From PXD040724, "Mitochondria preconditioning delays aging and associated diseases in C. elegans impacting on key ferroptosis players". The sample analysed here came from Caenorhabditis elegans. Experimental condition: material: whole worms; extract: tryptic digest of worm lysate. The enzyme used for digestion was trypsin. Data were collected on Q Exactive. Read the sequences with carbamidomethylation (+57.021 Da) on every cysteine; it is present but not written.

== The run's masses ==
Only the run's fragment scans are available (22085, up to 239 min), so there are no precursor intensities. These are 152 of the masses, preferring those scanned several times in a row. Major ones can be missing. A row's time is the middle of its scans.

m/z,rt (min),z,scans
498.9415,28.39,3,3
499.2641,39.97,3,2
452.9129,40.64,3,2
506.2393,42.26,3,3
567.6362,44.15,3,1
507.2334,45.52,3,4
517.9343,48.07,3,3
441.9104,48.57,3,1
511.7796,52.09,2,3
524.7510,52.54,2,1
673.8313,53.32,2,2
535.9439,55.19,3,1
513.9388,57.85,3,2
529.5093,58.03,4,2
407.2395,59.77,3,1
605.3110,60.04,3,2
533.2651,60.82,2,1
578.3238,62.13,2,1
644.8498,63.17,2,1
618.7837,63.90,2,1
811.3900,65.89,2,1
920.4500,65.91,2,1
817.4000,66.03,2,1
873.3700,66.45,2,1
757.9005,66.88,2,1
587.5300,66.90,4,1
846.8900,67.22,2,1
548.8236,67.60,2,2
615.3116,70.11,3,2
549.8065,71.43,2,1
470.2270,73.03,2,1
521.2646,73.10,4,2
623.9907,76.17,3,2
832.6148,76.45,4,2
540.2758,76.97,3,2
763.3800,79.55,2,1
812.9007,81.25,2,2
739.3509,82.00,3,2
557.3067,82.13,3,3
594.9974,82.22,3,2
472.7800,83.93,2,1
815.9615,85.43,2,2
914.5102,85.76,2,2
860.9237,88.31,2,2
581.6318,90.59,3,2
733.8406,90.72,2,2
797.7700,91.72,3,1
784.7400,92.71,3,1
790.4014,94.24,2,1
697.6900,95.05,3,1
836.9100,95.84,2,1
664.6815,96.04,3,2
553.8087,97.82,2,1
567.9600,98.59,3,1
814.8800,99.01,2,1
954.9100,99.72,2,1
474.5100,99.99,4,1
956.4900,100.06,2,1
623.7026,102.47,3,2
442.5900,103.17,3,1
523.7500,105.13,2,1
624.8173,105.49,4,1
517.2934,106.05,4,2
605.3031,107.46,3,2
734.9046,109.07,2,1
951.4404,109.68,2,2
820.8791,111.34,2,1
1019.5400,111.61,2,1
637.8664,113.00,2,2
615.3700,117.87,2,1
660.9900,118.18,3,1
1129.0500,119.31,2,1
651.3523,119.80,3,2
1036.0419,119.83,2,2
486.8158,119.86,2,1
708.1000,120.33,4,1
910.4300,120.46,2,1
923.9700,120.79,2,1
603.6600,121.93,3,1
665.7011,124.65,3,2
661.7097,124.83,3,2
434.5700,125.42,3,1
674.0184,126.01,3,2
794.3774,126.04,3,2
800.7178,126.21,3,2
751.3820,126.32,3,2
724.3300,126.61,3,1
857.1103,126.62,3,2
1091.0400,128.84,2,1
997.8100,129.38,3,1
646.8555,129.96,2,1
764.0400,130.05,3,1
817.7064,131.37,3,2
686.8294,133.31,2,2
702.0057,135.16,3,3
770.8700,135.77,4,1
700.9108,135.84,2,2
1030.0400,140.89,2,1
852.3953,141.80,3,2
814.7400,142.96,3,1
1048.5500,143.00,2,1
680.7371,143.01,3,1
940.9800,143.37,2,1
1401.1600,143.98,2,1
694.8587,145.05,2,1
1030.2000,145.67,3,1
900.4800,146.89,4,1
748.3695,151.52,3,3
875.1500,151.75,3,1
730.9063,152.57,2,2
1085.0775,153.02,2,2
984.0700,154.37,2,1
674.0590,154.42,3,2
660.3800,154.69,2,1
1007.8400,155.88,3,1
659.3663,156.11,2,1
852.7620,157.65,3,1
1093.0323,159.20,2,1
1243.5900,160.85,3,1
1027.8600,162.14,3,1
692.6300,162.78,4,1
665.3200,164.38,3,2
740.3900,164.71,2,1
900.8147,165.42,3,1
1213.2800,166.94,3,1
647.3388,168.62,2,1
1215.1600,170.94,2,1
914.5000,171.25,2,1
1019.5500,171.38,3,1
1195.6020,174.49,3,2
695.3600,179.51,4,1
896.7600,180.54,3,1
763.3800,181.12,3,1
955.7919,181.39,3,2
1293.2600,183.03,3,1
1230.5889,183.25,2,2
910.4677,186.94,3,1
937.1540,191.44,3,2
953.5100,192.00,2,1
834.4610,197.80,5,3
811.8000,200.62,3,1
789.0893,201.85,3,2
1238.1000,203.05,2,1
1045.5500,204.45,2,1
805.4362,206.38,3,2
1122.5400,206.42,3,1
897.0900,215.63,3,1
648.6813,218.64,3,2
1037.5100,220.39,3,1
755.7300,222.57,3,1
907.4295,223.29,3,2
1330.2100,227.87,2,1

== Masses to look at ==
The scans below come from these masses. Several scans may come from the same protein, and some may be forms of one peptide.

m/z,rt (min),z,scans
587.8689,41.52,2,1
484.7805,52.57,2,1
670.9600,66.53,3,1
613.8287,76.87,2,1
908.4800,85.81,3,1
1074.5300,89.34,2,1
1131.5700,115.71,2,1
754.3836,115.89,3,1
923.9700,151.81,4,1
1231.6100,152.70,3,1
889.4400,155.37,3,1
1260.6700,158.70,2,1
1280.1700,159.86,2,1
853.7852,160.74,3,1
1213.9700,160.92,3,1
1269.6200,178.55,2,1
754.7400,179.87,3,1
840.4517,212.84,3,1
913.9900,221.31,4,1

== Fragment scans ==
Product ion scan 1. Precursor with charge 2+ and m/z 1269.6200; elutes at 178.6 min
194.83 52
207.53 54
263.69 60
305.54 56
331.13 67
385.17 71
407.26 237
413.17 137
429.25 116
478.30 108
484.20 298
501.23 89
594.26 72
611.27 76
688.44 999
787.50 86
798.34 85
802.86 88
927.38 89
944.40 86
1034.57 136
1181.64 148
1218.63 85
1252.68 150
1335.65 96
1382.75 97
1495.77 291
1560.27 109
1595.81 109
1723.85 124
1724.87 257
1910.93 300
Peak annotations: 407.26 (y3 +FIK) | 478.30 (y4 +A) | 688.44 (y6 +PL) | 787.50 (y7 +V) | 1034.57 (y9 +SC) | 1181.64 (y10 +F) | 1252.68 (y11 +A) | 1495.77 (y13 +NE) | 1723.85 (y15 +EV) | 331.13 (b3 +QSD) | 501.23 (b5 +VA) | 944.40 (b8 +QWE) | 413.17 (b4-NH3) | 484.20 (b5-NH3) | 611.27 (b6-H2O) | 798.34 (b7-NH3) | 927.38 (b8-NH3) | 429.25 (PLAF internal)
Peptide call: QSDVAQWEVNEAFSCVPLAFIK, very high
Source protein: Acetyl-CoA acetyltransferase homolog, mitochondrial (kat-1, Q22100)

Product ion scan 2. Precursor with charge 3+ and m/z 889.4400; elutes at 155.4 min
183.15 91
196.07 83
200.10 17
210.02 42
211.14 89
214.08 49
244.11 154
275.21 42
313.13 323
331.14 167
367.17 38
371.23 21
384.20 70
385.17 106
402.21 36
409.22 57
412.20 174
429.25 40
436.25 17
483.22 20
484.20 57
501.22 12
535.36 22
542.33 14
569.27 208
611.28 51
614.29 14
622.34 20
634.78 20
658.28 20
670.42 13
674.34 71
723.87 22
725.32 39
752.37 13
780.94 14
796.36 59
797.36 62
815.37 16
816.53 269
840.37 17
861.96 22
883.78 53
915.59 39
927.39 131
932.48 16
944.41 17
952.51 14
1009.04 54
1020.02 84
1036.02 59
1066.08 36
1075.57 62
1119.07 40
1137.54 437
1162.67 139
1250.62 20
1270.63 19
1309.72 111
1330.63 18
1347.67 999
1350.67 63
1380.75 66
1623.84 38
Relative to scan 1, this peptide measures about 128.07 Da heavier. Shared peaks include scan 1's b5 and b8. Shifted by that mass: that scan's y7 to 915.59 (y8 here), y9 to 1162.67 (y10 here), y10 to 1309.72 (y11 here), y11 to 1380.75 (y12 here), y13 to 1623.84 (y14 here).
Peak annotations: 275.21 (y2 +KK) | 535.36 (y4 +FI) | 816.53 (y7 +PLA) | 915.59 (y8 +V) | 1162.67 (y10 +SC) | 1309.72 (y11 +F) | 1380.75 (y12 +A) | 1623.84 (y14 +NE) | 861.96 (y15++ +V) | 1119.07 (y19++) | 501.22 (b5) | 815.37 (b7 +QW) | 944.41 (b8 +E) | 483.22 (b5-H2O) | 484.20 (b5-NH3) | 611.28 (b6-H2O) | 797.36 (b7-H2O) | 927.39 (b8-NH3) | 883.78 (parent-NH3+++) | 429.25 (PLAF internal) | 542.33 (PLAFI internal) | 670.42 (PLAFIK internal)
Peptide call: QSDVAQWEVNEAFSCVPLAFIKK, high
Source protein: Acetyl-CoA acetyltransferase homolog, mitochondrial (kat-1, Q22100)
Another precursor seems to contribute: GWSVPLPIMANSDFSR [z=2] - 244.11 (b2) | 331.14 (b3) | 409.22 (y3) | 725.32 (y6) | 796.36 (y7) | 1137.54 (y10) | 1250.62 (y11) | 1347.67 (y12)

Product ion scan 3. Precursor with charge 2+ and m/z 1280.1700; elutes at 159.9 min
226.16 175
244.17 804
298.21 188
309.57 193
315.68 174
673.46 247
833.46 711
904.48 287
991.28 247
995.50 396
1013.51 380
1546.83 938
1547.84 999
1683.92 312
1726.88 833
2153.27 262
Peak annotations: 244.17 (y2 +PK) | 833.46 (y7) | 904.48 (y8 +A) | 1546.83 (y14) | 1683.92 (y15 +H) | 298.21 (b3 +ILA) | 1013.51 (b10) | 1726.88 (b17) | 226.16 (y2-H2O) | 995.50 (b10-H2O) | 1547.84 (y14 13C)
Peptide call: ILAYGDAATHPLDFAVAPTLMFPK, high
Source protein: Acetyl-CoA acetyltransferase homolog, mitochondrial (kat-1, Q22100)

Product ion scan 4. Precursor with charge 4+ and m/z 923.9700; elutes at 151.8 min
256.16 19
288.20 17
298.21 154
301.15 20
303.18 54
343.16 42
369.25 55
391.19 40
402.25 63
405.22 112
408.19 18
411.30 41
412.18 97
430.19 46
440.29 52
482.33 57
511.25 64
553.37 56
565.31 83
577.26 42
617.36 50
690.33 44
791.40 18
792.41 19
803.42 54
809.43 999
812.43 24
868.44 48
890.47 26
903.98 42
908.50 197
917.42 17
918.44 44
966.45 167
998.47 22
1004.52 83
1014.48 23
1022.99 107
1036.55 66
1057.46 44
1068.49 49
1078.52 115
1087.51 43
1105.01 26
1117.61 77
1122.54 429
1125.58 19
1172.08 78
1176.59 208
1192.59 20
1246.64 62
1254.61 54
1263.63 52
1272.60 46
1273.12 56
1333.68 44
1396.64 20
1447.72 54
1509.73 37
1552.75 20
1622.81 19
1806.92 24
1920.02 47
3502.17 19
Peak annotations: 303.18 (y2 +QR) | 402.25 (y3 +V) | 565.31 (y4 +Y) | 809.43 (y6 +PF) | 405.22 (y6++) | 908.50 (y7 +V) | 1036.55 (y8 +Q) | 1254.61 (y10 +MS) | 298.21 (b3 +AII) | 411.30 (b4 +L) | 482.33 (b5 +A) | 553.37 (b6 +A) | 1806.92 (b17) | 903.98 (b17++) | 1920.02 (b18 +I) | 792.41 (y6-NH3) | 256.16 (LAA internal) | 369.25 (ILAA internal) | 408.19 (PFY internal)
Peptide call: AIILAAQQIQTGHQDFAIGGGMESMSQVPFYVQR isolated at M+1, high
Source protein: Acetyl-CoA acetyltransferase homolog, mitochondrial (kat-1, Q22100)

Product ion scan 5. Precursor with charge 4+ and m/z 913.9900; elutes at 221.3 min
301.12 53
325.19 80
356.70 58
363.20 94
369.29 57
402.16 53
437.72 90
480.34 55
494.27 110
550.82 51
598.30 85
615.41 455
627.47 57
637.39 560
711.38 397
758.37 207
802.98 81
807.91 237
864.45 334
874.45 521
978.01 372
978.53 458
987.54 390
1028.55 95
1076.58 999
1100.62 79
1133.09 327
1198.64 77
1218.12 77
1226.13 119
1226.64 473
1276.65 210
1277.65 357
Peak annotations: 363.20 (y3 +STR) | 758.37 (y14++) | 807.91 (y15++ +V) | 864.45 (y16++ +L) | 978.01 (y18++ +QV) | 1133.09 (y21++ +NPV) | 1226.13 (y23++ +GE) | 1276.65 (y24++ +T) | 598.30 (b5) | 711.38 (b6 +I) | 874.45 (b7 +Y) | 437.72 (b7++) | 987.54 (b8 +L) | 494.27 (b8++) | 1100.62 (b9 +L) | 550.82 (b9++) | 301.12 (GEN internal) | 325.19 (PVQ internal) | 402.16 (TGEN internal) | 1226.64 (y23++ 13C)
Peptide call: HAFEIIYLLTGENPVQVLVNAVINSGPREDSTR isolated at M+1, high
Source protein: Small ribosomal subunit protein uS7 (rps-5, P49041)

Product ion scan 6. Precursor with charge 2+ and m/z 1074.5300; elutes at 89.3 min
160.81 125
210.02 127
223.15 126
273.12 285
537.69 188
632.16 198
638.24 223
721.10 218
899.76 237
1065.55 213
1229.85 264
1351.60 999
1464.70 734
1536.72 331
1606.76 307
Peak annotations: 1351.60 (y14) | 1464.70 (y15 +I) | 1606.76 (y17 +AA) | 273.12 (b3 +SGQ) | 1065.55 (parent-H2O++)
Peptide call: SGQIGVAAICNGGGGSSGMVIQK, low
Source protein: Acetyl-CoA acetyltransferase homolog, mitochondrial (kat-1, Q22100), if the peptide is right

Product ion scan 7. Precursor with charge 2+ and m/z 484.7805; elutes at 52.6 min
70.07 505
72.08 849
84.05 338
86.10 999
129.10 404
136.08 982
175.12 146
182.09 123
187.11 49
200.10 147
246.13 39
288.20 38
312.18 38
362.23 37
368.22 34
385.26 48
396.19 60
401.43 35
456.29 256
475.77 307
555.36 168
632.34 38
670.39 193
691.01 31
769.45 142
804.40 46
Peak annotations: 175.12 (y1 +R) | 288.20 (y2 +L) | 385.26 (y3 +P) | 456.29 (y4 +A) | 555.36 (y5 +V) | 670.39 (y6 +D) | 769.45 (y7 +V) | 200.10 (b2 +QA) | 368.22 (y3-NH3) | 182.09 (b2-H2O) | 396.19 (b4-H2O) | 475.77 (parent-H2O++) | 70.07 (immonium P) | 72.08 (immonium V) | 84.05 (immonium Q-NH3) | 86.10 (immonium L/I)
Peptide call: QAVDVAPLR, very high
Source protein: Small ribosomal subunit protein uS7 (rps-5, P49041)

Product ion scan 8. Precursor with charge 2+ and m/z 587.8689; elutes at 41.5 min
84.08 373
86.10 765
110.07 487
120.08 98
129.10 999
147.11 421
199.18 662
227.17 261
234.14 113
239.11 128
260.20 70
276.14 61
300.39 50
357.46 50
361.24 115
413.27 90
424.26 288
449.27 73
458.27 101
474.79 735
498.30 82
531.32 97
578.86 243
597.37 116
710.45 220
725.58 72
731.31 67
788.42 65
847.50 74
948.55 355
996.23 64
Peak annotations: 147.11 (y1 +K) | 260.20 (y2 +L) | 361.24 (y3 +T) | 498.30 (y4 +H) | 597.37 (y5 +V) | 710.45 (y6 +L) | 847.50 (y7 +H) | 424.26 (y7++) | 948.55 (y8 +T) | 474.79 (y8++) | 531.32 (y9++ +I) | 227.17 (b2 +LI) | 458.27 (b8++) | 129.10 (y1-H2O) | 449.27 (b8-H2O++) | 199.18 (a2) | 578.86 (parent-H2O++) | 239.11 (TH internal) | 84.08 (immonium K-NH3) | 86.10 (immonium L/I) | 110.07 (immonium H)
Peptide call: LITHLVHTLK, very high
Source protein: Acetyl-CoA acetyltransferase homolog, mitochondrial (kat-1, Q22100)

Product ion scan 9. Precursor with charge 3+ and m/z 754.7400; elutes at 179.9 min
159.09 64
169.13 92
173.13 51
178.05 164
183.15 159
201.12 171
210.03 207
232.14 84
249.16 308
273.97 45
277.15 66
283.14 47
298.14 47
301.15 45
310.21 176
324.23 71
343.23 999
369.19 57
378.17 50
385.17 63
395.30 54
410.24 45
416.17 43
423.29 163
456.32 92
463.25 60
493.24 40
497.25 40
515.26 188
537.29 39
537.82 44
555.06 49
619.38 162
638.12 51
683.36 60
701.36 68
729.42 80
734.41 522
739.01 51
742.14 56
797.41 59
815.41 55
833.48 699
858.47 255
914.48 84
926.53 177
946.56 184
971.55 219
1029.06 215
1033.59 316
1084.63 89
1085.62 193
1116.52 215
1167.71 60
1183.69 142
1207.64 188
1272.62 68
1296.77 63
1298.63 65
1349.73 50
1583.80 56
Peak annotations: 343.23 (y3 +PVK) | 456.32 (y4 +I) | 619.38 (y5 +Y) | 734.41 (y6 +D) | 833.48 (y7 +V) | 946.56 (y8 +L) | 1033.59 (y9 +S) | 515.26 (b4) | 701.36 (b6 +SV) | 815.41 (b7 +N) | 914.48 (b8 +V) | 1116.52 (b10 +SD) | 369.19 (b3-H2O) | 497.25 (b4-H2O) | 683.36 (b6-H2O) | 1298.63 (b12-H2O) | 173.13 (SL-CO internal) | 201.12 (SL internal) | 249.16 (YI-CO internal) | 277.15 (YI internal) | 283.14 (SVN-H2O internal) | 301.15 (SVN internal) | 310.21 (IPV internal) | 378.17 (VDY internal) | 416.17 (NVSD internal) | 159.09 (immonium W)
Peptide call: WSLQSVNVSDISLVDYIPVK, very high
Source protein: Small ribosomal subunit protein uS7 (rps-5, P49041)

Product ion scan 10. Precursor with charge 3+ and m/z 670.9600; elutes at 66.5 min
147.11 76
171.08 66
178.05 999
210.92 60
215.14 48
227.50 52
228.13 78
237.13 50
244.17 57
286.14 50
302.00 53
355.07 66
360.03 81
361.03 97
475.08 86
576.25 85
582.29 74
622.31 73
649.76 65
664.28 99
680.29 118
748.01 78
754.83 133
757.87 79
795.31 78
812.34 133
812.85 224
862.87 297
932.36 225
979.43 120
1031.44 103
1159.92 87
Peak annotations: 147.11 (y1 +K) | 664.28 (y6) | 795.31 (y7 +M) | 932.36 (y8 +H) | 1031.44 (y9 +V) | 754.83 (y13++) | 812.34 (y14++ +D) | 862.87 (y15++ +T) | 286.14 (b3 +DGL) | 979.43 (b9) | 812.85 (y14++ 13C)
Peptide call: DGLTDAYDKVHMGNCGEK isolated at M+1, high
Source protein: Acetyl-CoA acetyltransferase homolog, mitochondrial (kat-1, Q22100)

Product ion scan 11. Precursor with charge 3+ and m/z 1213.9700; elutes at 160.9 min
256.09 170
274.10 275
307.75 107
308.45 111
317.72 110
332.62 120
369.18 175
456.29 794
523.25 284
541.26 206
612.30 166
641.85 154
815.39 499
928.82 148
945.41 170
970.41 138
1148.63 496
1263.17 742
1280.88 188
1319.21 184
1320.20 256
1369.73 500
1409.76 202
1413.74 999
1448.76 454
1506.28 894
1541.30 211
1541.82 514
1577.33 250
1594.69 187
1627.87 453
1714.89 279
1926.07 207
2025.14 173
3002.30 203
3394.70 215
Peak annotations: 456.29 (y4) | 1926.07 (y18) | 2025.14 (y19 +V) | 1319.21 (y26++) | 1369.73 (y27++ +T) | 1448.76 (y29++ +AS) | 1541.30 (y31++ +AN) | 274.10 (b3 +DGT) | 815.39 (b9) | 3394.70 (b35) | 1409.76 (y13-H2O) | 256.09 (b3-H2O) | 369.18 (b4-H2O) | 541.26 (b6-H2O) | 612.30 (b7-H2O)
Peptide call: DGTITAANASTLNDGAAAVIVASQEAVSEQSLKPLAR, high
Source protein: Acetyl-CoA acetyltransferase homolog, mitochondrial (kat-1, Q22100)

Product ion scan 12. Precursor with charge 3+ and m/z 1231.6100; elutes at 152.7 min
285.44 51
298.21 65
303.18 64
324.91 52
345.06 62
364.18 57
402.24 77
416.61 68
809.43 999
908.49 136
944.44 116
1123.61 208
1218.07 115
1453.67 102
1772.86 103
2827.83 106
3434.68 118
Peak annotations: 303.18 (y2 +QR) | 402.24 (y3 +V) | 809.43 (y6 +PFY) | 908.49 (y7 +V) | 1123.61 (y9 +SQ) | 298.21 (b3 +AII) | 1453.67 (y12-NH3)
Peptide call: AIILAAQQIQTGHQDFAIGGGMESMSQVPFYVQR isolated at M+1, very low; AIILAAQQIQTGHQDFAIGGGMESMSQ[+0.9840]VPFYVQR, very low; AIILAAQ[+0.9840]QIQTGHQDFAIGGGMESMSQVPFYVQR, very low; AIILAAQQIQTGHQ[+0.9840]DFAIGGGMESMSQVPFYVQR, very low
The extra dalton could be deamidation or an isotope peak.
Source protein: Acetyl-CoA acetyltransferase homolog, mitochondrial (kat-1, Q22100), if the peptide is right

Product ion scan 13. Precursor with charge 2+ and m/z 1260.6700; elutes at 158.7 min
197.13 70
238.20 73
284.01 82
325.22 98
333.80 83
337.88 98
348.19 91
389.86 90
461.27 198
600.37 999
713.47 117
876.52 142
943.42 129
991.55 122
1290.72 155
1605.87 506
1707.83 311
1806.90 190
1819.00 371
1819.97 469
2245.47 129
Peak annotations: 600.37 (y5) | 713.47 (y6 +I) | 876.52 (y7 +Y) | 991.55 (y8 +D) | 1290.72 (y11 +SLV) | 1605.87 (y14 +SDI) | 1819.00 (y16 +NV) | 1806.90 (b16) | 197.13 (PV internal) | 325.22 (PVK internal)
Peptide call: WSLQSVNVSDISLVDYIPVKEK isolated at M+1, low; WSLQSVN[+0.9840]VSDISLVDYIPVKEK, very low; WSLQ[+0.9840]SVNVSDISLVDYIPVKEK, very low
The extra dalton could be deamidation or an isotope peak.
Source protein: Small ribosomal subunit protein uS7 (rps-5, P49041)

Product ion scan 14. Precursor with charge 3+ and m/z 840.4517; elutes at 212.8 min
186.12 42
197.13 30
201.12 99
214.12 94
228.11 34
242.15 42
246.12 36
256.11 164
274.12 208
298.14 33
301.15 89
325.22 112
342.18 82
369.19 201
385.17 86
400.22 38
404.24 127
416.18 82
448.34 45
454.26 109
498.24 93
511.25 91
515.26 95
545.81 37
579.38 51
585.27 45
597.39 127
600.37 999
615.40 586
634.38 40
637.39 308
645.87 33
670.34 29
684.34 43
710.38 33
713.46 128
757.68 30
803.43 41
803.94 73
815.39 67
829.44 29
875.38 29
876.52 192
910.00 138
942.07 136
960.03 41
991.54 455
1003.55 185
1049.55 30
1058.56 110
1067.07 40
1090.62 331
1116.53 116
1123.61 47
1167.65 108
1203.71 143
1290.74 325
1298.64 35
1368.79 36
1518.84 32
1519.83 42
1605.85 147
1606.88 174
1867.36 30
Compared with scan 9, this peptide measures about 257.14 Da heavier. Shared peaks include that scan's b4 and b10. Moved by the same mass: scan 9's y3 to 600.37 (y5 here), y4 to 713.46 (y6 here), y5 to 876.52 (y7 here), y6 to 991.54 (y8 here), y7 to 1090.62 (y9 here).
Peak annotations: 404.24 (y3 +KEK) | 600.37 (y5 +PV) | 713.46 (y6 +I) | 876.52 (y7 +Y) | 991.54 (y8 +D) | 1090.62 (y9 +V) | 545.81 (y9++) | 1203.71 (y10 +L) | 1290.74 (y11 +S) | 645.87 (y11++) | 1518.84 (y13 +DI) | 1605.85 (y14 +S) | 803.43 (y14++) | 910.00 (y16++ +NV) | 1067.07 (y19++ +QSV) | 1123.61 (y20++ +L) | 274.12 (b2 +WS) | 515.26 (b4 +LQ) | 815.39 (b7 +SVN) | 1116.53 (b10 +VSD) | 1058.56 (y19-NH3++) | 256.11 (b2-H2O) | 369.19 (b3-H2O) | 498.24 (b4-NH3) | 585.27 (b5-NH3) | 684.34 (b6-NH3) | 1298.64 (b12-H2O) | 246.12 (a2) | 186.12 (VN-CO internal) | 197.13 (PV internal) | 201.12 (SL internal) | 214.12 (VN internal) | 242.15 (LQ internal) | 301.15 (SVN internal) | 325.22 (PVK internal) | 400.22 (SVNV internal) | 416.18 (NVSD internal) | 454.26 (PVKE internal) | 803.94 (y14++ 13C)
Peptide call: WSLQSVNVSDISLVDYIPVKEK, very high
Source protein: Small ribosomal subunit protein uS7 (rps-5, P49041)

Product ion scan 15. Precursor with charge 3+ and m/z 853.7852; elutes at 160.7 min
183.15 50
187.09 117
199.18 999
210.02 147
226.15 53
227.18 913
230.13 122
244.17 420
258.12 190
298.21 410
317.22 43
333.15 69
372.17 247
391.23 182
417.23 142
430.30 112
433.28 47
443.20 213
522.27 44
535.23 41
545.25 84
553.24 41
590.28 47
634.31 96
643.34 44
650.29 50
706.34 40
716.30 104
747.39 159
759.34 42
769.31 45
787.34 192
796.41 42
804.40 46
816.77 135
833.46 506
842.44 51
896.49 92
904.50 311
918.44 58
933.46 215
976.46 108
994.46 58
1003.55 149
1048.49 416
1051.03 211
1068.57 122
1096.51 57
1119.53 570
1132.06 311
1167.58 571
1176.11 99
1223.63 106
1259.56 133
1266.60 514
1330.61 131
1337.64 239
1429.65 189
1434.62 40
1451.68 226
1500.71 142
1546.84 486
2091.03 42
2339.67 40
Same neutral mass as scan 3, in a different charge state. Shared peaks include scan 3's b3, y2, y7, y8 and y14.
Peak annotations: 244.17 (y2 +PK) | 391.23 (y3 +F) | 522.27 (y4 +M) | 833.46 (y7 +PTL) | 417.23 (y7++) | 904.50 (y8 +A) | 1003.55 (y9 +V) | 1546.84 (y14) | 842.44 (y15++ +H) | 227.18 (b2 +IL) | 298.21 (b3 +A) | 1223.63 (b12) | 226.15 (y2-H2O) | 199.18 (a2) | 643.34 (PLDFAV internal)
Peptide call: ILAYGDAATHPLDFAVAPTLMFPK, high
Source protein: Acetyl-CoA acetyltransferase homolog, mitochondrial (kat-1, Q22100)

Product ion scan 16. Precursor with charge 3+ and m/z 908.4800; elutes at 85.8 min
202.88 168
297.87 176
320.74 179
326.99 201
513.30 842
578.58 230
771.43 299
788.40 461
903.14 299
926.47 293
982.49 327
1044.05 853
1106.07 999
Peak annotations: 788.40 (y8) | 982.49 (y10 +GH) | 1106.07 (y23++) | 513.30 (b5) | 771.43 (b16++)
Peptide call: KLGVDPSLVNPHGGAVSIGHPIGMSGAR, low
Source protein: Acetyl-CoA acetyltransferase homolog, mitochondrial (kat-1, Q22100), if the peptide is right

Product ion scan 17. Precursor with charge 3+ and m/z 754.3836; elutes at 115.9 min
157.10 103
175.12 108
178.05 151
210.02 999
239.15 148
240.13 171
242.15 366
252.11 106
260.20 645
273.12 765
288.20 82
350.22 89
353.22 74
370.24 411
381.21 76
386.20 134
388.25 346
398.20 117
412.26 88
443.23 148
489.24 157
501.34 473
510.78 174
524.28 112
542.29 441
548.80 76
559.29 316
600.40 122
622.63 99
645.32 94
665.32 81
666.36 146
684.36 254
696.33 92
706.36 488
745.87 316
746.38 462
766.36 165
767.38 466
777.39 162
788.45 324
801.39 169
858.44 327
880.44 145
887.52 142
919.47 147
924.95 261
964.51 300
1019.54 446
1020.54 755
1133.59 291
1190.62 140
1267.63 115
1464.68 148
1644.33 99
Peak annotations: 260.20 (y2 +KL) | 388.25 (y3 +Q) | 501.34 (y4 +I) | 600.40 (y5 +V) | 788.45 (y7 +GM) | 1019.54 (y10 +GSS) | 1133.59 (y12 +GG) | 1190.62 (y13 +G) | 1464.68 (y15 +CN) | 706.36 (y22+++) | 273.12 (b3 +SGQ) | 386.20 (b4 +I) | 443.23 (b5 +G) | 542.29 (b6 +V) | 684.36 (b8 +AA) | 370.24 (y3-H2O) | 524.28 (b6-H2O) | 666.36 (b8-H2O) | 242.15 (VAA internal)
Peptide call: SGQIGVAAICNGGGGSSGMVIQKL, very high
Source protein: Acetyl-CoA acetyltransferase homolog, mitochondrial (kat-1, Q22100)

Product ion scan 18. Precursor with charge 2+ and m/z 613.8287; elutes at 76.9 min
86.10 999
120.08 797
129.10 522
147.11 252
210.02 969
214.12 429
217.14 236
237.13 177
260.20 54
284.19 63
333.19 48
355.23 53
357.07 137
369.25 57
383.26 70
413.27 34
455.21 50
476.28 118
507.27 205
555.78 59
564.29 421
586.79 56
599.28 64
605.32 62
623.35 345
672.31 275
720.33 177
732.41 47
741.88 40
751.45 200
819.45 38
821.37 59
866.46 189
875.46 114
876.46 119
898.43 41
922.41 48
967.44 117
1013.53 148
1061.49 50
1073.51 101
Peak annotations: 476.28 (y4) | 623.35 (y5 +F) | 751.45 (y6 +K) | 866.46 (y7 +D) | 1013.53 (y8 +F) | 507.27 (y8++) | 564.29 (y9++ +N) | 214.12 (b2 +VN) | 555.78 (y9-NH3++) | 333.19 (a3) | 605.32 (parent-NH3++) | 86.10 (immonium L/I) | 120.08 (immonium F)
Peptide call: VNFDKFTSLR, very high
Source protein: Acetyl-CoA acetyltransferase homolog, mitochondrial (kat-1, Q22100)

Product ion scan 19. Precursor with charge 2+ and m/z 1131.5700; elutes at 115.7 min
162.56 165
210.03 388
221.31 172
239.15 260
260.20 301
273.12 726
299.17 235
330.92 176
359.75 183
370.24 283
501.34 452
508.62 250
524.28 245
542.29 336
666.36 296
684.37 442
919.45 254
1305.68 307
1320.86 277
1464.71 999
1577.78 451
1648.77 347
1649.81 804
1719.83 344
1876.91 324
Peak annotations: 260.20 (y2 +KL) | 501.34 (y4 +IQ) | 1577.78 (y16) | 273.12 (b3 +SGQ) | 542.29 (b6 +IGV) | 684.37 (b8 +AA) | 370.24 (y3-H2O) | 524.28 (b6-H2O) | 666.36 (b8-H2O)
Peptide call: SGQIGVAAICNGGGGSSGMVIQKL isolated at M+1, high
Source protein: Acetyl-CoA acetyltransferase homolog, mitochondrial (kat-1, Q22100)

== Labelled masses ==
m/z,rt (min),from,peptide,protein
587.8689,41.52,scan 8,LITHLVHTLK,kat-1
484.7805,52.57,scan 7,QAVDVAPLR,rps-5
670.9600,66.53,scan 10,DGLTDAYDKVHMGNCGEK isolated at M+1,kat-1
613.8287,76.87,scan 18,VNFDKFTSLR,kat-1
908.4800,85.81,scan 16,KLGVDPSLVNPHGGAVSIGHPIGMSGAR (uncertain),"kat-1, if the peptide is right"
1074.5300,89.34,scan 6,SGQIGVAAICNGGGGSSGMVIQK (uncertain),"kat-1, if the peptide is right"
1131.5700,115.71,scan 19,SGQIGVAAICNGGGGSSGMVIQKL isolated at M+1,kat-1
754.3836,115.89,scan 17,SGQIGVAAICNGGGGSSGMVIQKL,kat-1
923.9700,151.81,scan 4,AIILAAQQIQTGHQDFAIGGGMESMSQVPFYVQR isolated at M+1,kat-1
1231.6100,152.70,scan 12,AIILAAQQIQTGHQDFAIGGGMESMSQVPFYVQR isolated at M+1 (only a guess),"kat-1, if the peptide is right"
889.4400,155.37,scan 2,QSDVAQWEVNEAFSCVPLAFIKK,kat-1
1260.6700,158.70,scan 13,WSLQSVNVSDISLVDYIPVKEK isolated at M+1 (uncertain),rps-5
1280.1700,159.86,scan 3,ILAYGDAATHPLDFAVAPTLMFPK,kat-1
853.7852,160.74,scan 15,ILAYGDAATHPLDFAVAPTLMFPK,kat-1
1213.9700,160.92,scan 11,DGTITAANASTLNDGAAAVIVASQEAVSEQSLKPLAR,kat-1
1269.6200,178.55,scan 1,QSDVAQWEVNEAFSCVPLAFIK,kat-1
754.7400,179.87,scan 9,WSLQSVNVSDISLVDYIPVK,rps-5
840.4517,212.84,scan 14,WSLQSVNVSDISLVDYIPVKEK,rps-5
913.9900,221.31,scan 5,HAFEIIYLLTGENPVQVLVNAVINSGPREDSTR isolated at M+1,rps-5

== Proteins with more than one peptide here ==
- Scans 1, 2, 3, 4, 8, 10, 11, 15, 17, 18 and 19: 9 peptides of Acetyl-CoA acetyltransferase homolog, mitochondrial (kat-1, Q22100). These scans cover residues 114-147, 164-181, 240-249, 255-315, 324-346 and 374-407 of its 407 residues. Scans 6, 12 and 16 may belong here too.
- Scans 5, 7, 9, 13 and 14: 4 peptides of Small ribosomal subunit protein uS7 (rps-5, P49041). These scans cover residues 29-50, 101-133 and 143-151 of its 210 residues.